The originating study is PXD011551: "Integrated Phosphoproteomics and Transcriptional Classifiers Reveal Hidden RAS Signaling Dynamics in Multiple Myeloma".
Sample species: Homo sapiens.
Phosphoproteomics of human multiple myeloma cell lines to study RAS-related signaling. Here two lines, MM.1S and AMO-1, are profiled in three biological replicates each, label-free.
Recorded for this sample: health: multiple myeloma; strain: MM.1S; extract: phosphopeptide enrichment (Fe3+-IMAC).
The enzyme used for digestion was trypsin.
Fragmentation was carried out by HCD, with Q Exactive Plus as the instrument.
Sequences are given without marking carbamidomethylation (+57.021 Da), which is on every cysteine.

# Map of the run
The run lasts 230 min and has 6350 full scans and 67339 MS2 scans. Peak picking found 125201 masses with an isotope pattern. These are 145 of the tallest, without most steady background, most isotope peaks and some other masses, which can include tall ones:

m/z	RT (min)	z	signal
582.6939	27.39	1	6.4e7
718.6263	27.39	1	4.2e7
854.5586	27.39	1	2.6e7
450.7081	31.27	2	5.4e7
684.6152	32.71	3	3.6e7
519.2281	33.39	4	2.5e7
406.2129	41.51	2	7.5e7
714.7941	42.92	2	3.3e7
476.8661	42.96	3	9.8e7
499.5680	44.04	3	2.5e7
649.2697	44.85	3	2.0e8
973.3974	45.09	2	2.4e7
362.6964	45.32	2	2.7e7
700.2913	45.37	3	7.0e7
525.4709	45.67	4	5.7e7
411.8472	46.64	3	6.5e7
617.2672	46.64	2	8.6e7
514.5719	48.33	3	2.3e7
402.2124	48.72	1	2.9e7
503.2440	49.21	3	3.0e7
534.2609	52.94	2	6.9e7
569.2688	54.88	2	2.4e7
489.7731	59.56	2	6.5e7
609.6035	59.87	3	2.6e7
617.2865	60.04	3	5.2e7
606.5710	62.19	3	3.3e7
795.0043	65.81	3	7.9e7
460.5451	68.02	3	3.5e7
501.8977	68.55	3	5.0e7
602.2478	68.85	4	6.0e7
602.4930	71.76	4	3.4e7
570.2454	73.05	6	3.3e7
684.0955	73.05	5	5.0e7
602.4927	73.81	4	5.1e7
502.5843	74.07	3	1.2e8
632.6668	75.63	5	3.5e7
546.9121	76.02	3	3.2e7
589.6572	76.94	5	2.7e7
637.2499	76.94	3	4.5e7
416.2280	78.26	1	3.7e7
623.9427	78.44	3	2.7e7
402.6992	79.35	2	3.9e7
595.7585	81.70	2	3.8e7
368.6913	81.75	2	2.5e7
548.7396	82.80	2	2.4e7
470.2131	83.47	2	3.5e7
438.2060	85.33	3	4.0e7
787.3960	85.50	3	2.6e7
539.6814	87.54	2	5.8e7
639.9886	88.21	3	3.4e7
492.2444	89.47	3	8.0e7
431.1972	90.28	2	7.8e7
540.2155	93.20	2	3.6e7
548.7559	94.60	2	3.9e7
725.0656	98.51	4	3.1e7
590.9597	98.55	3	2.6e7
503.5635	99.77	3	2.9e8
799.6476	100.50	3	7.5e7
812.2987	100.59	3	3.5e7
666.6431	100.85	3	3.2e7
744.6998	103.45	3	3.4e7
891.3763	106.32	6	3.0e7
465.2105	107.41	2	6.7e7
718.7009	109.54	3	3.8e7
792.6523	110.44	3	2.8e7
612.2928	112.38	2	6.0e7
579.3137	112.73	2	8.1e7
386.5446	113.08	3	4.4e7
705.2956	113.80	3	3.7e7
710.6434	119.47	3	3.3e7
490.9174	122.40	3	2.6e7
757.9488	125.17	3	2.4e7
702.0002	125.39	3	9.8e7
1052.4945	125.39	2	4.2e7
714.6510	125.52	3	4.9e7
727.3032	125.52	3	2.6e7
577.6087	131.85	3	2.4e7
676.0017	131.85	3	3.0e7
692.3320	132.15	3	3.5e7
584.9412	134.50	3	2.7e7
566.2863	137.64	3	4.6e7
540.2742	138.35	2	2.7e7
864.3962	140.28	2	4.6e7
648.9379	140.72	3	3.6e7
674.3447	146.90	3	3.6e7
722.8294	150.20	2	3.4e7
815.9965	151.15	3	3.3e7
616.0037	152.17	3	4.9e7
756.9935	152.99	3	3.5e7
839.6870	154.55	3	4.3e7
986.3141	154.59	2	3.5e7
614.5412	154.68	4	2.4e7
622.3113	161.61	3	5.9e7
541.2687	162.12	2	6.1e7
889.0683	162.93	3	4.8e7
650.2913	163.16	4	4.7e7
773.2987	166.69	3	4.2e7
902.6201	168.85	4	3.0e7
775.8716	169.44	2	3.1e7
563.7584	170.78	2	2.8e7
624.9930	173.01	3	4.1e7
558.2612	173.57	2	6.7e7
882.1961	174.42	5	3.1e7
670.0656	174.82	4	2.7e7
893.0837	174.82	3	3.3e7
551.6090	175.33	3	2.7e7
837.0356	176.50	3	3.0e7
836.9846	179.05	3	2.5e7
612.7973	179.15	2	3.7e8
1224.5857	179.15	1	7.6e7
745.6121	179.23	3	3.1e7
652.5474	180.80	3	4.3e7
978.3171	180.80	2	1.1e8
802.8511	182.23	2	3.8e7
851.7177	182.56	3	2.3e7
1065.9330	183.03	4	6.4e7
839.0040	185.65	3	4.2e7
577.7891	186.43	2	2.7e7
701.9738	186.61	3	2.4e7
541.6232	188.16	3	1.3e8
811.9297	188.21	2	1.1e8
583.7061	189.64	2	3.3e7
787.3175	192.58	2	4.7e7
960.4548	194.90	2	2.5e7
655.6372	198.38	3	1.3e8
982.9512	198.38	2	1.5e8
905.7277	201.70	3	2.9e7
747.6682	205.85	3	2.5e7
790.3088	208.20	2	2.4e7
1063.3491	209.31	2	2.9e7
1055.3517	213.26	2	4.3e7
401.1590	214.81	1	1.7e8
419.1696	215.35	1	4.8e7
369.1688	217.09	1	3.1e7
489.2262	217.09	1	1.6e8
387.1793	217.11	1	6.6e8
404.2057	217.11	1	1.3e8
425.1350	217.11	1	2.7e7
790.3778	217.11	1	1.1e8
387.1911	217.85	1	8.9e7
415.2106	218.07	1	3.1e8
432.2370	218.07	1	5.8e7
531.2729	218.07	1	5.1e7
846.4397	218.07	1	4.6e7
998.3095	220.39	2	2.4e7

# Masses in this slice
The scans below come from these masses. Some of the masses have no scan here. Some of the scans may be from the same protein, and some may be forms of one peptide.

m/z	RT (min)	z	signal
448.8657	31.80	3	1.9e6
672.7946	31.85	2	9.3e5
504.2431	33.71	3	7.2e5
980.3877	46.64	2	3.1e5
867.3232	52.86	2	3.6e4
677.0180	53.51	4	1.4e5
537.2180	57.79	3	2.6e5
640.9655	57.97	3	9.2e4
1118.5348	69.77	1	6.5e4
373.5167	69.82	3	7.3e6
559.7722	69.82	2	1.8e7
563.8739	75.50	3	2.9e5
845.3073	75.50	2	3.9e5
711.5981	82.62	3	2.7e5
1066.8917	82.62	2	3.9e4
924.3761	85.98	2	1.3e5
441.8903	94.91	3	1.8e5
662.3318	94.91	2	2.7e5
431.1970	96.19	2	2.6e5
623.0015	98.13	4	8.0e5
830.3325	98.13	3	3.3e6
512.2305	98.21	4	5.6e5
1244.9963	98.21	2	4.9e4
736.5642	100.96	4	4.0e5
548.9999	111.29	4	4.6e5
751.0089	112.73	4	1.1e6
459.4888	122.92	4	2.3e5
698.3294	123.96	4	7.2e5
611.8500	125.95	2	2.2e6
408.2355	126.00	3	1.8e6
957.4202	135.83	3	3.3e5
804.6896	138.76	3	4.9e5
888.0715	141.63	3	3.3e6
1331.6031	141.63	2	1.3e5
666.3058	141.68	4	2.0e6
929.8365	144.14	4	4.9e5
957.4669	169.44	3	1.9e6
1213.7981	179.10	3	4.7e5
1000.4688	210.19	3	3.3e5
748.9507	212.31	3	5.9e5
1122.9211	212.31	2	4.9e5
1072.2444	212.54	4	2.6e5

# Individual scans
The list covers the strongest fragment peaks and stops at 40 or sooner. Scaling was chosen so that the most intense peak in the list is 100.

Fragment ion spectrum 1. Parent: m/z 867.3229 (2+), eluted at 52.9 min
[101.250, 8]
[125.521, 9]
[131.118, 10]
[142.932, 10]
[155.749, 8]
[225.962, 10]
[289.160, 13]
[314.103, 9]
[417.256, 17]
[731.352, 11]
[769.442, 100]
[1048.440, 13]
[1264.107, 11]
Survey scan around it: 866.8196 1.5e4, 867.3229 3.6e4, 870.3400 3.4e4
Proposed peptide: GMALFFY[+79.9663]S[+79.9663]HACNR (50%); else ICS[+79.9663]DEEEDEEKGGR picked at isotope +1 (10%)
The evidence is split between these peptides.
Ion assignments for the leading candidate:
y2 289.160

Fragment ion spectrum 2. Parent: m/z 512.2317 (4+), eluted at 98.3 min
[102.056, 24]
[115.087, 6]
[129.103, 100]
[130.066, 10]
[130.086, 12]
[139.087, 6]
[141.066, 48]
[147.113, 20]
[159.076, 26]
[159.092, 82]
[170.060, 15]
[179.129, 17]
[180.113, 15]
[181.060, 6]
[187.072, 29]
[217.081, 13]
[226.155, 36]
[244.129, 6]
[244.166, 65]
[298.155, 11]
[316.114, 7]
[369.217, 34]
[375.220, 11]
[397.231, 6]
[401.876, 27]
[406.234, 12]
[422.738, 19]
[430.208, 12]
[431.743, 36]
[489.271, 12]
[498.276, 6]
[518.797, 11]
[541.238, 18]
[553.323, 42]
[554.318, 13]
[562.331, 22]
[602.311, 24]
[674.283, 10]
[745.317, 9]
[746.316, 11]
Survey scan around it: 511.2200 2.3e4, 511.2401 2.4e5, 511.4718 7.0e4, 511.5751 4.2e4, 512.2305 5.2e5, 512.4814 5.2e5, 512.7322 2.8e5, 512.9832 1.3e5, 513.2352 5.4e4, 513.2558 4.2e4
Proposed peptide: none found

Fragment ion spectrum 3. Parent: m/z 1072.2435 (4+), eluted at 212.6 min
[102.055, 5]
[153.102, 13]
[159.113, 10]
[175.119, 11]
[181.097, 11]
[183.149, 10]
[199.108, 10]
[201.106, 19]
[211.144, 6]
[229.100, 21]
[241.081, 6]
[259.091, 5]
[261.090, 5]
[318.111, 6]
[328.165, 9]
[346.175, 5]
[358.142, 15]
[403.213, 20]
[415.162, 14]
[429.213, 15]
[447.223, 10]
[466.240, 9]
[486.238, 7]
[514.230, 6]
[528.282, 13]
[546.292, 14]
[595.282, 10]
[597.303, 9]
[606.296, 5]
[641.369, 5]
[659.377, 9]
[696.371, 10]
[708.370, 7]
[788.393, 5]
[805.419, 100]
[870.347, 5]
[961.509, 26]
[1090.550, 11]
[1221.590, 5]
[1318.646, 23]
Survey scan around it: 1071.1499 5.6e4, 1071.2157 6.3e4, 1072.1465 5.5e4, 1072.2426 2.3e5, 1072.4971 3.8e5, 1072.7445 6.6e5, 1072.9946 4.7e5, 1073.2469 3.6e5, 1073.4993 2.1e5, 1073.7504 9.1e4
Proposed peptide: SVPTFTVIPEGPRS[+79.9663]PS[+79.9663]PLMVVDNEEEPMEGVPLEQYR (20%); else SVPT[+79.9663]FTVIPEGPRSPS[+79.9663]PLMVVDNEEEPMEGVPLEQYR (10%); else SVPT[+79.9663]FTVIPEGPRS[+79.9663]PSPLMVVDNEEEPMEGVPLEQYR (10%); else SVPTFT[+79.9663]VIPEGPRSPS[+79.9663]PLMVVDNEEEPMEGVPLEQYR (10%)
The fragments leave the site open.
Ion assignments for the leading candidate:
immonium E 102.055
a2 159.113
y1 175.119
internal PT-18 181.097
internal IP-28 183.149
internal PT 199.108
internal PM-28 201.106
internal IP 211.144
internal PM 229.100
internal EE-18 241.081
internal EE 259.091
internal ME 261.090
internal MEG 318.111
y5-17^2 346.175
internal EPM 358.142
y6^2 403.213
internal PMEG 415.162
internal PTFT 447.223
y3 466.240
internal PMEGV 514.230
internal PTFTV 546.292
y4 595.282
internal PTFTVI 659.377
y5 708.370
y6-17 788.393
y6 805.419
y8 961.509
y9 1090.550
y10 1221.590
y11 1318.646

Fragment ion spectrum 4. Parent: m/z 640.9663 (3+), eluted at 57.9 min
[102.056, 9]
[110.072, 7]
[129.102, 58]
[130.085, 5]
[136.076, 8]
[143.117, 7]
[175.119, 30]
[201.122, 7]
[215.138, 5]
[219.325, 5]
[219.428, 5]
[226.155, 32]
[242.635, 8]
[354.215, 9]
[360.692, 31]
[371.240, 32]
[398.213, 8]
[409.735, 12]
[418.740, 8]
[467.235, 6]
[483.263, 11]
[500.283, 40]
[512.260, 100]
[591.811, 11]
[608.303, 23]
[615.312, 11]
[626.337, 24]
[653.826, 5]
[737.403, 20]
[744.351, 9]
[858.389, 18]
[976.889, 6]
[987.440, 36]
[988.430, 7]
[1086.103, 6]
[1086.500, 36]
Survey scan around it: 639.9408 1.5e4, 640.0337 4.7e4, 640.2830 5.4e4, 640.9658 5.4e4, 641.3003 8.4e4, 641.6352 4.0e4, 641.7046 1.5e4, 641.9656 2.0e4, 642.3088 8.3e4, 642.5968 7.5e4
Proposed peptide: RTAS[+79.9663]NPKVENEDEPVR (75%); else RT[+79.9663]ASNPKVENEDEPVR (20%)
The fragments leave the site open.
Ion assignments for the leading candidate:
immonium E 102.056
y1 175.119
internal PK 226.155
y3-17 354.215
y3 371.240
b4-98 398.213
b8-98^2 418.740
y4 500.283
b5-98 512.260
p-98^3 608.303
y5 615.312
b7-98 737.403
y6 744.351
y7 858.389
y8 987.440
y9 1086.500

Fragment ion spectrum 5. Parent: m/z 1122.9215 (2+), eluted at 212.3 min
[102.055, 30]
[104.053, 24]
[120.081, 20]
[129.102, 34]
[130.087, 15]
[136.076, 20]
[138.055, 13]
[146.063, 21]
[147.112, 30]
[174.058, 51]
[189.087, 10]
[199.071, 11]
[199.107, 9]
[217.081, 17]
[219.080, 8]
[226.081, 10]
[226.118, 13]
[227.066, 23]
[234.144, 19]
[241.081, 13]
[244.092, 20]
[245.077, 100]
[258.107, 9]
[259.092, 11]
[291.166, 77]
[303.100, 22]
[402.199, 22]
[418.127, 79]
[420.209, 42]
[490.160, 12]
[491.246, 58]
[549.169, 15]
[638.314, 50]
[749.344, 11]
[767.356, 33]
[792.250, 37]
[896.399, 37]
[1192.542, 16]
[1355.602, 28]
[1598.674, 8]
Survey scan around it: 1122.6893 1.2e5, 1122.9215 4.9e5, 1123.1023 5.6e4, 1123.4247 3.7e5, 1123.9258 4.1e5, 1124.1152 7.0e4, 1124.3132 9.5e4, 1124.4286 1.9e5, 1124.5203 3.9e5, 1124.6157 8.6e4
Proposed peptide: [+42.0106]-MEDMNEYS[+79.9663]NIEEFAEGSK (99%)
Ion assignments:
immonium E 102.055
immonium M 104.053
immonium F 120.081
y1-18 129.102
y1-17 130.087
immonium Y 136.076
a1 146.063
y1 147.112
b1 174.058
internal ED-28 217.081
internal NE-18 226.081
internal ED-18 227.066
y2 234.144
internal EE-18 241.081
internal NE 244.092
internal ED 245.077
internal AEG 258.107
internal EE 259.092
y3 291.166
b2 303.100
y4-18 402.199
b3 418.127
y4 420.209
internal EDMN 490.160
y5 491.246
b4 549.169
y6 638.314
y7-18 749.344
y7 767.356
b6 792.250
y8 896.399
y11-98 1192.542
y12-98 1355.602

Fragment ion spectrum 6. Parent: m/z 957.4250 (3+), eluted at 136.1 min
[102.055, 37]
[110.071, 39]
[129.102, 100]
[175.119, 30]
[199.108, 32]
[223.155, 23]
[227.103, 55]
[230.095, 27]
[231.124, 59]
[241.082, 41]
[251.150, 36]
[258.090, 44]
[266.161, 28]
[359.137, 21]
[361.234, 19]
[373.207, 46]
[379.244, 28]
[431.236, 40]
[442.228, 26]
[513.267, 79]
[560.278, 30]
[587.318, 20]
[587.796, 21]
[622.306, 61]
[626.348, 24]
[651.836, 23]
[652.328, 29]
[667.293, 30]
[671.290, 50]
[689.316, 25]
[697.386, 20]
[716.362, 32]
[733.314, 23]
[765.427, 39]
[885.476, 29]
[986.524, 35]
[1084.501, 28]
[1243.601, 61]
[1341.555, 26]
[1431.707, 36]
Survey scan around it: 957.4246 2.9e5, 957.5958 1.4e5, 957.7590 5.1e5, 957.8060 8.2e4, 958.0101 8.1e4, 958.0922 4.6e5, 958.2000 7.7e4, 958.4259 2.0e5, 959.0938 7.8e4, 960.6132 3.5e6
Proposed peptide: KHIKEEPLS[+79.9663]EEEPCTSTAIAS[+79.9663]PEK (99%)
Ion assignments:
immonium E 102.055
immonium H 110.071
y1-18 129.102
internal EP-28 199.108
internal HI-28 223.155
internal EP 227.103
internal PC-28 230.095
internal HI 251.150
internal PC 258.090
b2 266.161
internal PCT 359.137
b3-18 361.234
y3 373.207
b3 379.244
y4-98 442.228
y5-98 513.267
b10-98^2 587.318
y12-98^2 622.306
y6-98 626.348
b11-98^2 651.836
y12^2 671.290
y7-98 697.386
b12-98^2 716.362
b6 765.427
y12-98 1243.601
b12-98 1431.707

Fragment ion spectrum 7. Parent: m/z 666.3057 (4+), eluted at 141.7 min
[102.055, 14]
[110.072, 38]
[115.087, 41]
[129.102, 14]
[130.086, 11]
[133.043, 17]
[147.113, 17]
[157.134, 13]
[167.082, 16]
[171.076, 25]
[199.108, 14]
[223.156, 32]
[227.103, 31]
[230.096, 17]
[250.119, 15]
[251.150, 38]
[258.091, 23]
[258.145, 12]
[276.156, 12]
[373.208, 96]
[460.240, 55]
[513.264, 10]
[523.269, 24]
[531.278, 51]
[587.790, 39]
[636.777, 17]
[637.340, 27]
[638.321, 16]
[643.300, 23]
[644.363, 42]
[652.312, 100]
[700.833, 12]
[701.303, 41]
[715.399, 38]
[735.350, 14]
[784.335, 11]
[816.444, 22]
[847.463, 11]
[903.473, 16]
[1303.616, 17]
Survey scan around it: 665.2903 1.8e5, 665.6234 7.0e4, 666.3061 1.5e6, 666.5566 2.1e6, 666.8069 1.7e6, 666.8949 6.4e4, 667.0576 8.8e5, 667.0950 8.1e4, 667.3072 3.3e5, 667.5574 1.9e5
Proposed peptide: HIKEEPLS[+79.9663]EEEPCTSTAIASPEK (99%)
Ion assignments:
immonium E 102.055
immonium H 110.072
y1-18 129.102
y1-17 130.086
immonium C(cam) 133.043
y1 147.113
internal EP-28 199.108
a2 223.156
internal EP 227.103
internal PC-28 230.096
b2 251.150
internal PC 258.091
y2-18 258.145
y2 276.156
y3 373.208
y4 460.240
y5-18 513.264
b9-98^2 523.269
y5 531.278
b10-98^2 587.790
b10^2 636.777
y6 644.363
b11-98^2 652.312
b12-98^2 700.833
b11^2 701.303
y7 715.399
y8 816.444
b7 847.463
y9 903.473
b11-98 1303.616

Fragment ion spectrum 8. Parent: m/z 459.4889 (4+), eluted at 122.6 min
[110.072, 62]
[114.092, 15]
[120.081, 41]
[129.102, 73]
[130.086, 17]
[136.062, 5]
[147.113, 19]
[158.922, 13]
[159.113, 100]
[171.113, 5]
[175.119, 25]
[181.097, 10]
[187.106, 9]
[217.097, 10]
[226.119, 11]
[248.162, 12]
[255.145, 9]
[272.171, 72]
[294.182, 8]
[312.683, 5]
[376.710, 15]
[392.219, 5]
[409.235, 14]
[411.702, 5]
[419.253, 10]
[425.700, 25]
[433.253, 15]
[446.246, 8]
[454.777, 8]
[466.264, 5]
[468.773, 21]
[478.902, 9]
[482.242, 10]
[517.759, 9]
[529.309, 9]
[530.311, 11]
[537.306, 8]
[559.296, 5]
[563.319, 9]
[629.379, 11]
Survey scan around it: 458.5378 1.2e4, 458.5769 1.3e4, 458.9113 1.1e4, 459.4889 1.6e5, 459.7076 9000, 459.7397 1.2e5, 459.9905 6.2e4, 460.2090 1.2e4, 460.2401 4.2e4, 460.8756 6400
Proposed peptide: RRLS[+79.9663]EQLAHTPTAFK (99%)
Ion assignments:
immonium H 110.072
immonium F 120.081
y1-18 129.102
y1-17 130.086
y1 147.113
b4-98^2 248.162
y2 294.182
b5-98^2 312.683
b6-98^2 376.710
b6^2 425.700
b7-98^2 433.253
y4 466.264
b8-98^2 468.773
b7^2 482.242
b8^2 517.759
b9-98^2 537.306
y5 563.319

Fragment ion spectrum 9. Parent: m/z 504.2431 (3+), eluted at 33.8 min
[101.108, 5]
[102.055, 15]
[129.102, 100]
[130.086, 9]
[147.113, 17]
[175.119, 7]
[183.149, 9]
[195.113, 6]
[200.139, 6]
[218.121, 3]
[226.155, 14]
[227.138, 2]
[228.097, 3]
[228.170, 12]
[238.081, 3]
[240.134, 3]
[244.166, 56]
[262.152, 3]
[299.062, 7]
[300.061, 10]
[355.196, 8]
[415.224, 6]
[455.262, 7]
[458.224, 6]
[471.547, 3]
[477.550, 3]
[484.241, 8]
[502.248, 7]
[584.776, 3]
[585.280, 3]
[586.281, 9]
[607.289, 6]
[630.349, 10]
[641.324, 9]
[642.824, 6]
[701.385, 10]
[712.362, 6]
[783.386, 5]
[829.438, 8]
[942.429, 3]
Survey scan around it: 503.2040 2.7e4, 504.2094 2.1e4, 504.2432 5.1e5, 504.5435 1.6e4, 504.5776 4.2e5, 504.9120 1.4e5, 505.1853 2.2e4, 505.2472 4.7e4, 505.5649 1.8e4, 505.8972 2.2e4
Proposed peptide: KVS[+79.9663]SAEGAAKEEPK (55%); else KVSS[+79.9663]AEGAAKEEPK (45%)
The fragments leave the site open.
Ion assignments for the leading candidate:
a1 101.108
immonium E 102.055
y1-18 129.102
y1-17 130.086
y1 147.113
internal AK 200.139
y2-18 226.155
y2-17 227.138
b2 228.170
y2 244.166
y3-18 355.196
y8^2 415.224
b5-98 455.262
internal AKEE 458.224
y4-18 484.241
y4 502.248
y5 630.349
b7-98 641.324
y13-98^2 642.824
y6 701.385
b8-98 712.362
y8 829.438

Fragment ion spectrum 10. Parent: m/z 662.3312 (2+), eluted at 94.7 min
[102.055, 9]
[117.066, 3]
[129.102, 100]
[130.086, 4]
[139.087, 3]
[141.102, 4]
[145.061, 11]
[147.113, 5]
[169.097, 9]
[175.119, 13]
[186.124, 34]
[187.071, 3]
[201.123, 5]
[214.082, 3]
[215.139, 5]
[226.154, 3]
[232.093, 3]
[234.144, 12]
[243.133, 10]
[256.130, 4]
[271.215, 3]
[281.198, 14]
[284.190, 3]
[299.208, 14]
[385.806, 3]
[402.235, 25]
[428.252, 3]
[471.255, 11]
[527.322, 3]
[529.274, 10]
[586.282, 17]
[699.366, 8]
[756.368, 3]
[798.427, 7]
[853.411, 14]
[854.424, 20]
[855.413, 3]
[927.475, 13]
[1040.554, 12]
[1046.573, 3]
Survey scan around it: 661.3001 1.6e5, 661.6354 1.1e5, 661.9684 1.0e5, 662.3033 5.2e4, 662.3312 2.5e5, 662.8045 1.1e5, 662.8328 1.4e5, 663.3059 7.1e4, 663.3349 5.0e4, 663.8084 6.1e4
Proposed peptide: GKIEVLDS[+79.9663]PASK (99%)
Ion assignments:
immonium E 102.055
y1-18 129.102
y1-17 130.086
y1 147.113
b2-17 169.097
b2 186.124
internal IE-28 215.139
y2 234.144
internal IE 243.133
internal PAS 256.130
a3 271.215
b3-18 281.198
b3 299.208
y4 402.235
b4 428.252
y5-98 471.255
b5 527.322
y6-98 586.282
y7-98 699.366
y9-98 927.475
y10-98 1040.554

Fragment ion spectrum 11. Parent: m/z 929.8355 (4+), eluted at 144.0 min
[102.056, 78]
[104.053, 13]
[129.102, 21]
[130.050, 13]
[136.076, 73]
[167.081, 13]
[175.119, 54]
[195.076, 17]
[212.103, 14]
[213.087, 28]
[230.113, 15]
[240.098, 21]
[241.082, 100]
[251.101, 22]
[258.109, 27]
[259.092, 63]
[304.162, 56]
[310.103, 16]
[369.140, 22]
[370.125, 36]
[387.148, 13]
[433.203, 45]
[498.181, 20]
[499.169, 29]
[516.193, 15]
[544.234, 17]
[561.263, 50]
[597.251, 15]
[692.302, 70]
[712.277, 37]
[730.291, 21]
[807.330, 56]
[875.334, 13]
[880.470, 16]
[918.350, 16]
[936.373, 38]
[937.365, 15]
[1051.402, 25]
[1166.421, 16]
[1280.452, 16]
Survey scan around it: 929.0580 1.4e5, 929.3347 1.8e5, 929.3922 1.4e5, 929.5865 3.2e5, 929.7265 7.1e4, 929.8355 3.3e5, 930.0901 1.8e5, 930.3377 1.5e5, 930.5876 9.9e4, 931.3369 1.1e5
Proposed peptide: QEEEVDYES[+79.9663]EEEEEREGEENDDEDMQEER picked at isotope +2 (90%); else QEEEVDYES[+79.9663]EEEEEREGEEN[+0.9840]DDEDMQEER picked at isotope +1 (10%)
Deamidation and a 13C precursor both add about 1 Da.
Ion assignments for the leading candidate:
immonium E 102.056
immonium M 104.053
immonium Y 136.076
y1 175.119
a2 230.113
b2-18 240.098
b2-17 241.082
b2 258.109
internal EE 259.092
y2 304.162
b3-18 369.140
b3-17 370.125
b3 387.148
y3 433.203
b4-18 498.181
b4-17 499.169
b4 516.193
y4-17 544.234
y4 561.263
b5-18 597.251
y5 692.302
b6-18 712.277
b6 730.291
y6 807.330
b7-18 875.334
y7 936.373
y8 1051.402
y9 1166.421

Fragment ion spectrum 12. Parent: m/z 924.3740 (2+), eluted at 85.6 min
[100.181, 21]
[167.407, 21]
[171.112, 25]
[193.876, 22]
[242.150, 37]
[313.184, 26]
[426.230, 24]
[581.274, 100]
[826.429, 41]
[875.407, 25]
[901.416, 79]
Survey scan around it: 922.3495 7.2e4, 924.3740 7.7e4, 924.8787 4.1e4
Proposed peptide: VAAAAGSGPS[+79.9663]PPGS[+79.9663]PGHDR (75%); else VAAAAGS[+79.9663]GPSPPGS[+79.9663]PGHDR (10%)
The fragments leave the site open.
Ion assignments for the leading candidate:
b2 171.112
b3 242.150
b4 313.184
y5 581.274
y9-98 901.416

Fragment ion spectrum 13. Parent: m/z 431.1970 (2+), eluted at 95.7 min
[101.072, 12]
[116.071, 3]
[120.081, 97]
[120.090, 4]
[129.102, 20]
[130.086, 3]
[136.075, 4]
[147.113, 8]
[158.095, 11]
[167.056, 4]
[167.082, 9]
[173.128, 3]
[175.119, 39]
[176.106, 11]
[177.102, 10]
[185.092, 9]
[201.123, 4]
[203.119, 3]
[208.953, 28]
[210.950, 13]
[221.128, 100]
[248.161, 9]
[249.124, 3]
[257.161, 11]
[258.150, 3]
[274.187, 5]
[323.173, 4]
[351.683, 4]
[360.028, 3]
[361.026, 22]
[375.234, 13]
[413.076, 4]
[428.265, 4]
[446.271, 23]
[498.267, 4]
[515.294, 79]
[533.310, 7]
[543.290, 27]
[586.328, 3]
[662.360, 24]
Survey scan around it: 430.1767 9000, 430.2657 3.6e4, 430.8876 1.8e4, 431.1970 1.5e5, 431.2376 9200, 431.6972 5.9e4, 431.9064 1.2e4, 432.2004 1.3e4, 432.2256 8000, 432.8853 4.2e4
Proposed peptide: TFS[+79.9663]ATVR (99%)
Ion assignments:
immonium F 120.081
y1-17 158.095
internal TV-28 173.128
y1 175.119
internal TV 201.123
a2 221.128
b2 249.124
y2-17 257.161
y5-98^2 258.150
y2 274.187
y3 375.234
y4-18 428.265
y4 446.271
y5-98 515.294
y6-98 662.360

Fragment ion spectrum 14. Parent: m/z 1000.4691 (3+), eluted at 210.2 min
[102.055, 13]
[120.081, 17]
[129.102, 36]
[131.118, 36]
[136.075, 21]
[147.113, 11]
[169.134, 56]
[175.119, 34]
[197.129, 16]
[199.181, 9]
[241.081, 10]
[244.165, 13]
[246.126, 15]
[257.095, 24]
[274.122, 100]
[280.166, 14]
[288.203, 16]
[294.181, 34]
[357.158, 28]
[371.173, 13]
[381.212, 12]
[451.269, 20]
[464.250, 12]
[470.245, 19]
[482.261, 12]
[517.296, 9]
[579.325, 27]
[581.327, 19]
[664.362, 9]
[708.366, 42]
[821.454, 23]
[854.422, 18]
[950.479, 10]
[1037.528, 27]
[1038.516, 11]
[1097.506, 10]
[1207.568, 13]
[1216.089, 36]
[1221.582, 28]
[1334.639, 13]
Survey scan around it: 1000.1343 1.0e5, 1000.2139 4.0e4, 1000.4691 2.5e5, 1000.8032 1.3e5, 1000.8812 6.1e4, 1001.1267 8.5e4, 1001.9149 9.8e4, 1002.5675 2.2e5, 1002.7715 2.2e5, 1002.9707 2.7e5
Proposed peptide: no peptide assigned

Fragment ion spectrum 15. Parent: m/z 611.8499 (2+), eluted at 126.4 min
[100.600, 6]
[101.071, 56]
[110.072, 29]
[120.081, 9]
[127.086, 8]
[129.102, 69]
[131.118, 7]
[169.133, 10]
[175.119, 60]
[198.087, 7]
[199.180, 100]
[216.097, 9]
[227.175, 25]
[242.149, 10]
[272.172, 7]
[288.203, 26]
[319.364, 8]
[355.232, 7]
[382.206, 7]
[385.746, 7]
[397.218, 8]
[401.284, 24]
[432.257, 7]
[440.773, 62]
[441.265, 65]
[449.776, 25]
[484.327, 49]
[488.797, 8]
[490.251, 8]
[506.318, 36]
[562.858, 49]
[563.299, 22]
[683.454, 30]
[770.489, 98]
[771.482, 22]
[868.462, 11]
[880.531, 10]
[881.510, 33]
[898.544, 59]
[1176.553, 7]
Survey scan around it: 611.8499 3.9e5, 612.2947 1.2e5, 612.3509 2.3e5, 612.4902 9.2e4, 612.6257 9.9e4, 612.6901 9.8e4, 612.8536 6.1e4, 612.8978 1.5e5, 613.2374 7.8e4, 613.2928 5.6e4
Proposed peptide: LLQSAKT[+79.9663]ILR (98%)
Ion assignments:
immonium Q 101.071
y1 175.119
internal QS-18 198.087
a2 199.180
internal QS 216.097
b2 227.175
internal LQ 242.149
y2 288.203
b3 355.232
y7-98^2 385.746
y3 401.284
y8-98^2 449.776
y4-98 484.327
y8-17^2 490.251
y9-98^2 506.318
p-98^2 562.858
y6-98 683.454
y7-98 770.489
y7 868.462
y8-98 898.544

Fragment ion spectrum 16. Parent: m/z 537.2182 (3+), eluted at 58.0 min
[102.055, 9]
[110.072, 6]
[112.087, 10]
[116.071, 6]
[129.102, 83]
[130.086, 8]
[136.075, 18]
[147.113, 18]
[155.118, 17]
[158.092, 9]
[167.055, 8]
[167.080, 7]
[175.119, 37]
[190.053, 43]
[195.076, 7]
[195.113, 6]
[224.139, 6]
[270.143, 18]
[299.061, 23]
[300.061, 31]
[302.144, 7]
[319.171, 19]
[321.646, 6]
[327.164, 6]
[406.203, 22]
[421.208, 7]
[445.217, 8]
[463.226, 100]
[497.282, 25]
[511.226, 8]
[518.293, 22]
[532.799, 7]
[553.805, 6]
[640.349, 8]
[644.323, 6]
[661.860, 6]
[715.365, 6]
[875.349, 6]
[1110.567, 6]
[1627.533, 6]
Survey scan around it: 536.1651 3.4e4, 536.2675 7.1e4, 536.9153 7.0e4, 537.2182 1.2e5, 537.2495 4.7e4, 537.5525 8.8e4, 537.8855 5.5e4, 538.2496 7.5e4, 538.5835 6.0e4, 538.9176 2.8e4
Proposed peptide: KYESDEDS[+79.9663]LGSSGR (55%); else KYES[+79.9663]DEDSLGSSGR (35%)
The fragments leave the site open.
Ion assignments for the leading candidate:
immonium E 102.055
immonium R-17 112.087
immonium Y 136.075
y1-17 158.092
y1 175.119
y3-17 302.144
y3 319.171
y4 406.203
b3 421.208
y5-18 445.217
y5 463.226

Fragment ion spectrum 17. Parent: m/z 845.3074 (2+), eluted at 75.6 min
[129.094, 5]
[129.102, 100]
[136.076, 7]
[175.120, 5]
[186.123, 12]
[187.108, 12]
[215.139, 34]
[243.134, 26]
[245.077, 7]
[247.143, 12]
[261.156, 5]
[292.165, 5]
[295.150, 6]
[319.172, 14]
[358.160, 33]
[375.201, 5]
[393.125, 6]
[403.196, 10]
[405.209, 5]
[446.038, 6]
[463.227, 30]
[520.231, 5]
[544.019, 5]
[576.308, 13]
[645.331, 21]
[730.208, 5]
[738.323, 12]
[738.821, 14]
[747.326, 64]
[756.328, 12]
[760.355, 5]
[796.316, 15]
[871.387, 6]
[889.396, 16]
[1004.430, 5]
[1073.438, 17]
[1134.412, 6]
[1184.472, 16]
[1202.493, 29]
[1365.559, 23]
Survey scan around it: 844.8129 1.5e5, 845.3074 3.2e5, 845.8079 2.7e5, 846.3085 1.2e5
Proposed peptide: KYES[+79.9663]DEDS[+79.9663]LGSSGR (98%)
Ion assignments:
immonium Y 136.076
y1 175.120
b2 292.165
y3 319.172
b3-18 403.196
y5 463.227
y6 576.308
y7-98 645.331
y8-98 760.355
p-98^2 796.316
y9-98 889.396
y10-98 1004.430

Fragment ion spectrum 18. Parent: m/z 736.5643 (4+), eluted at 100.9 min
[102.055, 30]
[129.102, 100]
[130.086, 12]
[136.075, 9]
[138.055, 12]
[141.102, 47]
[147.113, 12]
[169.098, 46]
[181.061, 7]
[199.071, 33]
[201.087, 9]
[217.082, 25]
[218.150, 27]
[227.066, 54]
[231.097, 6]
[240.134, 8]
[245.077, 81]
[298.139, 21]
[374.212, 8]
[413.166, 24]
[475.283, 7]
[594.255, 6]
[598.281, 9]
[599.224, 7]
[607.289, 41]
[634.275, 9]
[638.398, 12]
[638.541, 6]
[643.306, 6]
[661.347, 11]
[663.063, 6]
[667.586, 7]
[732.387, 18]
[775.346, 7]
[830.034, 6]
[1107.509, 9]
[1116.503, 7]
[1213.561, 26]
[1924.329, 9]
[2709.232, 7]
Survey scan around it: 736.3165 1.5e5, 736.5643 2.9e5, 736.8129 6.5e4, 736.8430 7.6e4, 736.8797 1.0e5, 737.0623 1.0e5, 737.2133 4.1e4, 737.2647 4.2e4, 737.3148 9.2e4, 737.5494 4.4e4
Proposed peptide: EDLPAENGETKTEESPAS[+79.9663]DEAGEKEAK picked at isotope +2 (70%); else EDLPAEN[+0.9840]GETKTEES[+79.9663]PASDEAGEKEAK picked at isotope +1 (15%)
Ion assignments for the leading candidate:
a1 102.055
y1-18 129.102
y1-17 130.086
internal PA-28 141.102
y1 147.113
internal PA 169.098
internal AE 201.087
a2 217.082
y2 218.150
b2-18 227.066
internal ET 231.097
b2 245.077
internal PAE 298.139
y4 475.283
y12-98^2 607.289
b12^2 643.306
y6 661.347
y7 732.387
y11-98 1116.503
y12-98 1213.561

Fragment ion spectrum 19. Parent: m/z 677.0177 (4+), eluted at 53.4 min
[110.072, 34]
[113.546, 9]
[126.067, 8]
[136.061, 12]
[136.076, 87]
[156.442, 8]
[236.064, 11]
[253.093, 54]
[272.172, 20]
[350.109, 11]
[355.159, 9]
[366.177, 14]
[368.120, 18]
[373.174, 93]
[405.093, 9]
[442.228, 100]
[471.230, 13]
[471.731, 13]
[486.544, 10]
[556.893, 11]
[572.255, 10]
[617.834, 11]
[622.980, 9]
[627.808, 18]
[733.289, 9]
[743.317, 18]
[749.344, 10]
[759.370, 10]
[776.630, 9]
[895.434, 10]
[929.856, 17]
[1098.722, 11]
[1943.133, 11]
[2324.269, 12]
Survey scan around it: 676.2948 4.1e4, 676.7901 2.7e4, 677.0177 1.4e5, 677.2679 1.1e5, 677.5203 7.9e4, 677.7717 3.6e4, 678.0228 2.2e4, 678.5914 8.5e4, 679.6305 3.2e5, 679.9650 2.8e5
Proposed peptide: DHDHLDNHRESENSGDSGYPS[+79.9663]EK (90%)
Ion assignments:
immonium H 110.072
immonium Y 136.076
b2 253.093
b3-18 350.109
internal DHL 366.177
b3 368.120
y4-98 442.228
b6 733.289
y7-98 749.344

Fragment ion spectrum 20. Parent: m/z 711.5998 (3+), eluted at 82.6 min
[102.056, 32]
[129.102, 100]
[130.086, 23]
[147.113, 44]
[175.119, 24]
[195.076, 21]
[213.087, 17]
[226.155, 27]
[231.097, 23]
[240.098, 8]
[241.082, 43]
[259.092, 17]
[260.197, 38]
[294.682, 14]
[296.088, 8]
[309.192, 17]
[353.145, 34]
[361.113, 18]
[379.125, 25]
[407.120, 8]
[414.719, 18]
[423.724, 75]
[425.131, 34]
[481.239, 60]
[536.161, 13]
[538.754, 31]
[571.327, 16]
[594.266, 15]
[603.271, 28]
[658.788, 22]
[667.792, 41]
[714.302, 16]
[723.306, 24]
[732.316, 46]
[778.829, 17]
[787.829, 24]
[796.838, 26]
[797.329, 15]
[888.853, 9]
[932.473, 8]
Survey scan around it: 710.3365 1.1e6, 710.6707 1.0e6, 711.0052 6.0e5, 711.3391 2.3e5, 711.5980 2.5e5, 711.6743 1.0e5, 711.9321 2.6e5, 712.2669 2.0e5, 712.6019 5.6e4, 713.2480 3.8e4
Proposed peptide: EES[+79.9663]DEEEEDDEESGRLR (99%)
Ion assignments:
a1 102.056
y1 175.119
a2 231.097
b2-18 241.082
b2 259.092
y5^2 294.682
y7-18^2 414.719
y7^2 423.724
y8^2 481.239
y9^2 538.754
y5-17 571.327
y10-18^2 594.266
y10^2 603.271
y11-18^2 658.788
y11^2 667.792
y12-18^2 723.306
y12^2 732.316
y13-18^2 787.829
y13^2 796.838
y15-98^2 888.853

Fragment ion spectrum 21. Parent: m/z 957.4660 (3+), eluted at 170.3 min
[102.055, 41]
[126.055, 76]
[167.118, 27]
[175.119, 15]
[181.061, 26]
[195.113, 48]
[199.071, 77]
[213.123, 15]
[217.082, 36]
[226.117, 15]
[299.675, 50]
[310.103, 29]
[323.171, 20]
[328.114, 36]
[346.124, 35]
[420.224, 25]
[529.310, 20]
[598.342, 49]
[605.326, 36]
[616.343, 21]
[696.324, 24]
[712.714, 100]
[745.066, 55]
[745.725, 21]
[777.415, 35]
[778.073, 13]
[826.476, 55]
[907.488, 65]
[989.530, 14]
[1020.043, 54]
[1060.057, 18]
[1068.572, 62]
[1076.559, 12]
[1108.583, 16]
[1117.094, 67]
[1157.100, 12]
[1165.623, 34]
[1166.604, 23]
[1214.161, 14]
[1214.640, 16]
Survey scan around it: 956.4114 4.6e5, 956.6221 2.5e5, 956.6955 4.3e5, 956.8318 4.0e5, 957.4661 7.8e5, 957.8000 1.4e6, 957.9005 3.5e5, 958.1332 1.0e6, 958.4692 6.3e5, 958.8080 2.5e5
Proposed peptide: [+42.0106]-SSEPPPPPQPPTHQASVGLLDT[+79.9663]PRSR (50%); else [+42.0106]-SSEPPPPPQPPTHQASVGLLDTPRS[+79.9663]R (40%)
The fragments leave the site open.
Ion assignments for the leading candidate:
a1 102.055
internal PP-28 167.118
y1 175.119
internal PP 195.113
b2-18 199.071
b2 217.082
internal PQ 226.117
y5-98^2 299.675
internal PPQ 323.171
b3-18 328.114
b3 346.124
internal PPPQ 420.224
y5-98 598.342
y5 696.324
y17-98^2 907.488
y19-98^2 1020.043
y20-98^2 1068.572
y21-98^2 1117.094
y21-18^2 1157.100
y22-98^2 1165.623
y23-98^2 1214.161

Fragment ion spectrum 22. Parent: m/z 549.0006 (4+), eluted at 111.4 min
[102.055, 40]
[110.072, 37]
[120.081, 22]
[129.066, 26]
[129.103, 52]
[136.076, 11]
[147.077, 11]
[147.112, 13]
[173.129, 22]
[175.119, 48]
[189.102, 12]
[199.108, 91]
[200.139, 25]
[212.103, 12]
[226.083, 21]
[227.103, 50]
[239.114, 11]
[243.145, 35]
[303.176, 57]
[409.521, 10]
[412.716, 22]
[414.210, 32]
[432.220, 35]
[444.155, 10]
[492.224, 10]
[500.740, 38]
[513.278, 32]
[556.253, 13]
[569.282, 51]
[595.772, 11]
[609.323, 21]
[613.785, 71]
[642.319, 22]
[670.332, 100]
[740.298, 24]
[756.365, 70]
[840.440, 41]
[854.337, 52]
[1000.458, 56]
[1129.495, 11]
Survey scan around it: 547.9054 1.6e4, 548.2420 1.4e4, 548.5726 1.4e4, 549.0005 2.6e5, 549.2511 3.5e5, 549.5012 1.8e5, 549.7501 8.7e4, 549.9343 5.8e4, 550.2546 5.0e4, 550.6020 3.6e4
Proposed peptide: STRS[+79.9663]VENLPECGITHEQR (55%); else ST[+79.9663]RSVENLPECGITHEQR (25%); else S[+79.9663]TRSVENLPECGITHEQR (20%)
The fragments leave the site open.
Ion assignments for the leading candidate:
immonium E 102.055
immonium H 110.072
y1 175.119
internal PE-28 199.108
internal PE 227.103
internal TH 239.114
y2 303.176
y10^3 409.521
b4-98 414.210
y3 432.220
internal PECG 444.155
y8-17^2 492.224
y8^2 500.740
b5-98 513.278
y9-18^2 556.253
y4 569.282
y10^2 613.785
b6-98 642.319
y5 670.332
b6 740.298
b7-98 756.365
y7 840.440
b7 854.337
y8 1000.458
y9 1129.495

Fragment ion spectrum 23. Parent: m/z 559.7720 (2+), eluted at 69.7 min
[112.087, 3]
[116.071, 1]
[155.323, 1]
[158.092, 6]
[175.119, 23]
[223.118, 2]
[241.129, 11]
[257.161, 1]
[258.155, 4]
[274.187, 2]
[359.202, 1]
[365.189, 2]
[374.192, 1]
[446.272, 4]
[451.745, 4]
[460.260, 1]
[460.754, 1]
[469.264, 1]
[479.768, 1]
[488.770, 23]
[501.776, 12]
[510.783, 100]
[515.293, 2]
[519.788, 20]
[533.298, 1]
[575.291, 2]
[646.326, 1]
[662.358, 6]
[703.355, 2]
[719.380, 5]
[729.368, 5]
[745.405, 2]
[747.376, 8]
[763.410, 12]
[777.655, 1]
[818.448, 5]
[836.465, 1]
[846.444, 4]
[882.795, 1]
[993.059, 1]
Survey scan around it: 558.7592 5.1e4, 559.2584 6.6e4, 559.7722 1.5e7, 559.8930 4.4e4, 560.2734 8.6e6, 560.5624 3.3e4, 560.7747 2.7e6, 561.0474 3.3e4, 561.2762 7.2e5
Relative to scan 13, the neutral mass is about 257.15 Da heavier. Recurring here: that scan's y1, y2 and y4.
Proposed peptide: TRTFS[+79.9663]ATVR (98%)
Ion assignments:
immonium R-17 112.087
y1-17 158.092
y1 175.119
b2-17 241.129
y2-17 257.161
b2 258.155
y2 274.187
b3 359.202
b7-98^2 374.192
y4 446.272
y8-98^2 460.260
p-98^2 510.783
y5-98 515.293
b5-98 575.291
b6-98 646.326
y6-98 662.358
b7-98 747.376
y7-98 763.410
b8-98 846.444

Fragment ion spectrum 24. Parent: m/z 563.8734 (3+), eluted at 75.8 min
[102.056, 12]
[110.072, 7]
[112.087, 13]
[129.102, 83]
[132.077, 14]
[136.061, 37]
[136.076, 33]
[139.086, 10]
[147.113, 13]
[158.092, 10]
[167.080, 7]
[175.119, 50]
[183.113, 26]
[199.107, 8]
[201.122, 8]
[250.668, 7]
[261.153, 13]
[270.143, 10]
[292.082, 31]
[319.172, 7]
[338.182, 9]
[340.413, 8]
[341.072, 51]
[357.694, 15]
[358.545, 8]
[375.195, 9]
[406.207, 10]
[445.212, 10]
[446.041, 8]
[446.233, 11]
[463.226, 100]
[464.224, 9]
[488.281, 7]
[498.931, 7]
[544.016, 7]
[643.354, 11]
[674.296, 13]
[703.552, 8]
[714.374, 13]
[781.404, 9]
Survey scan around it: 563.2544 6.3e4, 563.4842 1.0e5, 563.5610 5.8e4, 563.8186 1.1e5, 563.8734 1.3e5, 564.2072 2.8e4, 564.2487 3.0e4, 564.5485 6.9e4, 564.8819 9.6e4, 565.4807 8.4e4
Proposed peptide: KYES[+79.9663]DEDS[+79.9663]LGSSGR (45%); else KY[+79.9663]ES[+79.9663]DEDSLGSSGR (30%); else KY[+79.9663]ESDEDS[+79.9663]LGSSGR (15%)
The fragments leave the site open.
Ion assignments for the leading candidate:
immonium E 102.056
immonium R-17 112.087
immonium Y 136.076
y1-17 158.092
y1 175.119
y3 319.172
y4 406.207
y5-18 445.212
y5 463.226

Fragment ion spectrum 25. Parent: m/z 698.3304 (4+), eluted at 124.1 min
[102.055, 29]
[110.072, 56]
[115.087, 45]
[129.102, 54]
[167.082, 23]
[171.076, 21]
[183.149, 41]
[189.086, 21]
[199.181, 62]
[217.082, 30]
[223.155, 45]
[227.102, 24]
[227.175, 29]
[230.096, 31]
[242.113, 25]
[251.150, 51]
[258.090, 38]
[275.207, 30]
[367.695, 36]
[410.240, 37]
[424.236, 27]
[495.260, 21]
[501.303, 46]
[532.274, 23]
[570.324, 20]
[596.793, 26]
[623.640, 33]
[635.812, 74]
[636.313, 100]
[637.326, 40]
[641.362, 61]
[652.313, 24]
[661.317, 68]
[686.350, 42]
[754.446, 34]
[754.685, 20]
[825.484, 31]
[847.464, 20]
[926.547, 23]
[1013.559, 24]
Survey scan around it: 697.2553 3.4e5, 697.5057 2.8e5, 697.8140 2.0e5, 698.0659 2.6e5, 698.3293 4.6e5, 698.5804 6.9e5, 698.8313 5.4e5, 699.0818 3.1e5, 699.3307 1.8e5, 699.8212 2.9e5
Against scan 7, the neutral mass is about 128.10 Da heavier. Recurring here: scan 7's b2 and b7. Moved by the same mass: scan 7's y1 to 275.207 (y2 here), y3 to 501.303 (y4 here).
Proposed peptide: HIKEEPLSEEEPCTSTAIAS[+79.9663]PEKK (99%)
Ion assignments:
immonium E 102.055
immonium H 110.072
y1-18 129.102
internal TS-18 171.076
internal TS 189.086
internal SE 217.082
a2 223.155
internal EP 227.102
internal PC-28 230.096
b2 251.150
internal PC 258.090
y2 275.207
b6^2 367.695
b7^2 424.236
y4 501.303
b9^2 532.274
y5-98 570.324
b10^2 596.793
b5 637.326
y6-98 641.362
b11-18^2 652.313
b11^2 661.317
y13-98^2 686.350
y7-98 754.446
y8-98 825.484
b7 847.464
y10-98 1013.559

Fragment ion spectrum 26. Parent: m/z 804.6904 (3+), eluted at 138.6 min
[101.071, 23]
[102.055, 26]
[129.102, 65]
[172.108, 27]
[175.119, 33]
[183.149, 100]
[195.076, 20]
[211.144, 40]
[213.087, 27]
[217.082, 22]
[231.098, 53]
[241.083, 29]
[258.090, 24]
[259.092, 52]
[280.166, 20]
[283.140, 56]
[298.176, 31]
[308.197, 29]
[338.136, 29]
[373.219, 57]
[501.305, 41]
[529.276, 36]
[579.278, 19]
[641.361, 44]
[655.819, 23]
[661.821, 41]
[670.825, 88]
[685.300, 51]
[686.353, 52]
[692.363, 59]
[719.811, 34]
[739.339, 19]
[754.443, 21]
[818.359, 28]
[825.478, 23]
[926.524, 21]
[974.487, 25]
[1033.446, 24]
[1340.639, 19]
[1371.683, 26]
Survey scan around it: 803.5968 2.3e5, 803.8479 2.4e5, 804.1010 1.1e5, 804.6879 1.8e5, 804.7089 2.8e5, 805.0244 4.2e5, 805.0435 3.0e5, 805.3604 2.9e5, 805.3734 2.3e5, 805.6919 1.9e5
Proposed peptide: EEPLSEEEPCTSTAIAS[+79.9663]PEKK (90%)
Ion assignments:
a1 102.055
y1-18 129.102
a2 231.098
b2-18 241.083
b2 259.092
internal PLS-18 280.166
internal PLS 298.176
b3-18 338.136
y4 501.305
y6-98 641.361
b6 685.300
y13-98^2 686.353
y6 739.339
y7-98 754.443
y8-98 825.478
y9-98 926.524
y13-98 1371.683

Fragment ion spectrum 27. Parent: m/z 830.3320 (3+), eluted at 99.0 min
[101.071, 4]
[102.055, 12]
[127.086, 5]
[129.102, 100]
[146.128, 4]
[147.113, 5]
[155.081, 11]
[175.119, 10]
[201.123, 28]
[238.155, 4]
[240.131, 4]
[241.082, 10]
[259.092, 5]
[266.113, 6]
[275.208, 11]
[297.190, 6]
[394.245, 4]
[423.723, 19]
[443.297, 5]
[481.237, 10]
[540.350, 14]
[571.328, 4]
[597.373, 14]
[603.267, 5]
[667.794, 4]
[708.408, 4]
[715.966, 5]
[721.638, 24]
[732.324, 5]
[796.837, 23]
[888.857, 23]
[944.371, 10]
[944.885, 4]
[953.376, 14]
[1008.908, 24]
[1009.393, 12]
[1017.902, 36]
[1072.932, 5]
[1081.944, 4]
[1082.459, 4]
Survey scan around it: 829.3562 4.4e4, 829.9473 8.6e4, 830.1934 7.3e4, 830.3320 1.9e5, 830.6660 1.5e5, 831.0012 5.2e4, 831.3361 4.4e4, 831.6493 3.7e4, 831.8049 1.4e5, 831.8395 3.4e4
Compared with scan 20, the neutral mass is about 356.20 Da heavier. Recurring here: scan 20's y1, y7^2, y8^2, y10^2, y11^2, y12^2 and y13^2.
Proposed peptide: DIKEES[+79.9663]DEEEEDDEESGRLR (99%)
Ion assignments:
immonium E 102.055
y1 175.119
a2 201.123
y7^2 423.723
y8^2 481.237
y5-17 571.328
y10^2 603.267
y11^2 667.794
y12^2 732.324
y13^2 796.837
y15-98^2 888.857
y16-98^2 953.376
y17-98^2 1017.902
y18-98^2 1081.944

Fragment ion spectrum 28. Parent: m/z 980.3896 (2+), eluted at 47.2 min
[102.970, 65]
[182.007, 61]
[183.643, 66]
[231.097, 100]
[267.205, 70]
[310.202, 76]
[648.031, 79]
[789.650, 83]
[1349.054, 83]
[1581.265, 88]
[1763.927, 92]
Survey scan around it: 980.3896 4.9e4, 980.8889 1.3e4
Proposed peptide: TEES[+79.9663]PASDEAGEKEAKSD (20%); else TEESPASDEAGEKEAKS[+79.9663]D (20%); else TEESPAS[+79.9663]DEAGEKEAKSD (15%)
The fragments leave the site open.
Ion assignments for the leading candidate:
b2 231.097

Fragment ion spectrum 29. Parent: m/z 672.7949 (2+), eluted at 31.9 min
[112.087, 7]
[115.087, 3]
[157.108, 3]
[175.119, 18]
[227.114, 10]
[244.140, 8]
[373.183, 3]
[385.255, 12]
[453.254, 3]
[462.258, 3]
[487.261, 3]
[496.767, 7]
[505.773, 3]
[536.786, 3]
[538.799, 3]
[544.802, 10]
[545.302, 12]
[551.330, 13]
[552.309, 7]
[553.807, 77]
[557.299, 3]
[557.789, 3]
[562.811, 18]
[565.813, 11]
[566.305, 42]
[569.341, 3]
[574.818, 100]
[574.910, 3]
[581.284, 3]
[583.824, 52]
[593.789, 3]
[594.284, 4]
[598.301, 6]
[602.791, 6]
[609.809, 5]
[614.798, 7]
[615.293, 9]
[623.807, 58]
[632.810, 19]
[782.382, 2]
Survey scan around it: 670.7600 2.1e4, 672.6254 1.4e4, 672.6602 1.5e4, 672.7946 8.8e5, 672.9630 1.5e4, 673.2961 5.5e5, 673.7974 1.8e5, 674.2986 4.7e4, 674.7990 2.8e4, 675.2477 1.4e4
Proposed peptide: SRERS[+79.9663]PS[+79.9663]PLR (98%)
Ion assignments:
immonium R-17 112.087
y1-18 157.108
y1 175.119
b2-17 227.114
b2 244.140
b3 373.183
y3 385.255
y5-98 551.330
b5-98 598.301
p-98^2 623.807

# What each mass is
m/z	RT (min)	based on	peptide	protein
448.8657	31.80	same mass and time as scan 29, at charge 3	SRERS[+79.9663]PS[+79.9663]PLR	CARHSP1
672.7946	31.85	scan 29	SRERS[+79.9663]PS[+79.9663]PLR	CARHSP1
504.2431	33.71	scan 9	KVS[+79.9663]SAEGAAKEEPK (site uncertain)	HMGN1
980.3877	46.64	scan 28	TEES[+79.9663]PASDEAGEKEAKSD (only a guess)	HMGN1, if the peptide is right
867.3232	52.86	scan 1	GMALFFY[+79.9663]S[+79.9663]HACNR (only a guess)	EEF2K, if the peptide is right
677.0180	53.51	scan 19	DHDHLDNHRESENSGDSGYPS[+79.9663]EK	EEF2K
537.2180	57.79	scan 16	KYESDEDS[+79.9663]LGSSGR (site uncertain)	EEF2K
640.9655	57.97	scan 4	RTAS[+79.9663]NPKVENEDEPVR (site uncertain)	a variant or close relative of PI4KB
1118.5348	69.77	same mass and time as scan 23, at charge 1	TRTFS[+79.9663]ATVR	CARHSP1
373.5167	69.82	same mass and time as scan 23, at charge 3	TRTFS[+79.9663]ATVR	CARHSP1
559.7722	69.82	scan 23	TRTFS[+79.9663]ATVR	CARHSP1
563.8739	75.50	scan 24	KYES[+79.9663]DEDS[+79.9663]LGSSGR (site uncertain)	EEF2K
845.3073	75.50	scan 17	KYES[+79.9663]DEDS[+79.9663]LGSSGR	EEF2K
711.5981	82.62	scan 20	EES[+79.9663]DEEEEDDEESGRLR	RBM33
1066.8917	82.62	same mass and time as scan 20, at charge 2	EES[+79.9663]DEEEEDDEESGRLR	RBM33
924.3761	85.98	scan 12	VAAAAGSGPS[+79.9663]PPGS[+79.9663]PGHDR (site uncertain)	PI4K2A
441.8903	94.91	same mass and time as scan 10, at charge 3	GKIEVLDS[+79.9663]PASK	NOPCHAP1
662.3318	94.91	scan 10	GKIEVLDS[+79.9663]PASK	NOPCHAP1
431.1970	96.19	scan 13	TFS[+79.9663]ATVR	CARHSP1
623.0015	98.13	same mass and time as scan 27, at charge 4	DIKEES[+79.9663]DEEEEDDEESGRLR	RBM33
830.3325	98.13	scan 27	DIKEES[+79.9663]DEEEEDDEESGRLR	RBM33
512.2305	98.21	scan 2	not assigned	-
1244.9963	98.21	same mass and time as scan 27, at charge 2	DIKEES[+79.9663]DEEEEDDEESGRLR	RBM33
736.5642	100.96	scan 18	EDLPAENGETKTEESPAS[+79.9663]DEAGEKEAK picked at isotope +2 (modification uncertain)	HMGN1
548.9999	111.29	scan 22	STRS[+79.9663]VENLPECGITHEQR (site uncertain)	PI4KB
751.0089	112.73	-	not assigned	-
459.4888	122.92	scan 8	RRLS[+79.9663]EQLAHTPTAFK	PI4KB
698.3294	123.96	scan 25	HIKEEPLSEEEPCTSTAIAS[+79.9663]PEKK	NOP58
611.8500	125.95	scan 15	LLQSAKT[+79.9663]ILR	EEF2K
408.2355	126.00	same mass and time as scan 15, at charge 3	LLQSAKT[+79.9663]ILR	EEF2K
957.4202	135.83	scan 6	KHIKEEPLS[+79.9663]EEEPCTSTAIAS[+79.9663]PEK	NOP58
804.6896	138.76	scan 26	EEPLSEEEPCTSTAIAS[+79.9663]PEKK	NOP58
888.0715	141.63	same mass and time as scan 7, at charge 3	HIKEEPLS[+79.9663]EEEPCTSTAIASPEK	NOP58
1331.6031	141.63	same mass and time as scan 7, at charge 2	HIKEEPLS[+79.9663]EEEPCTSTAIASPEK	NOP58
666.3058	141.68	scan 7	HIKEEPLS[+79.9663]EEEPCTSTAIASPEK	NOP58
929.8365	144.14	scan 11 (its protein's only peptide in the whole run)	QEEEVDYES[+79.9663]EEEEEREGEENDDEDMQEER picked at isotope +2	POLR1A (rests on one peptide)
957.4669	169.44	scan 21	[+42.0106]-SSEPPPPPQPPTHQASVGLLDT[+79.9663]PRSR (site uncertain)	CARHSP1
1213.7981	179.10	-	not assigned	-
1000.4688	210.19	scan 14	not assigned	-
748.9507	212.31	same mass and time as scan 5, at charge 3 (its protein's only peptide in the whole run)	[+42.0106]-MEDMNEYS[+79.9663]NIEEFAEGSK	HNRNPDL (rests on one peptide)
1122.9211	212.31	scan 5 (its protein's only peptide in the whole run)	[+42.0106]-MEDMNEYS[+79.9663]NIEEFAEGSK	HNRNPDL (rests on one peptide)
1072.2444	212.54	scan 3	SVPTFTVIPEGPRS[+79.9663]PS[+79.9663]PLMVVDNEEEPMEGVPLEQYR (only a guess)	INO80B, if the peptide is right

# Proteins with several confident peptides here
- Scans 4, 8 and 22: 3 peptides of Phosphatidylinositol 4-kinase beta (PI4KB, Q9UBF8) or of its close relatives.
- Scans 6, 7, 25 and 26: 4 peptides of Nucleolar protein 58 (NOP58, Q9Y2X3). These scans cover residues 494-518 of its 529 residues.
- Scans 9 and 18: 2 peptides of Non-histone chromosomal protein HMG-14 (HMGN1, P05114). These scans cover residues 5-18 and 72-98 of its 100 residues. Scan 28 may belong here too.
- Scans 13, 21, 23 and 29: 4 peptides of Calcium-regulated heat-stable protein 1 (CARHSP1, Q9Y2V2). These scans cover residues 2-35 and 48-56 of its 147 residues.
- Scans 15, 16, 17, 19 and 24: 3 peptides of Eukaryotic elongation factor 2 kinase (EEF2K, O00418). These scans cover residues 342-351, 425-447 and 467-480 of its 725 residues. Scan 1 may belong here too.
- Scans 20 and 27: 2 peptides of RNA-binding protein 33 (RBM33, Q96EV2). These scans cover residues 200-219 of its 1170 residues.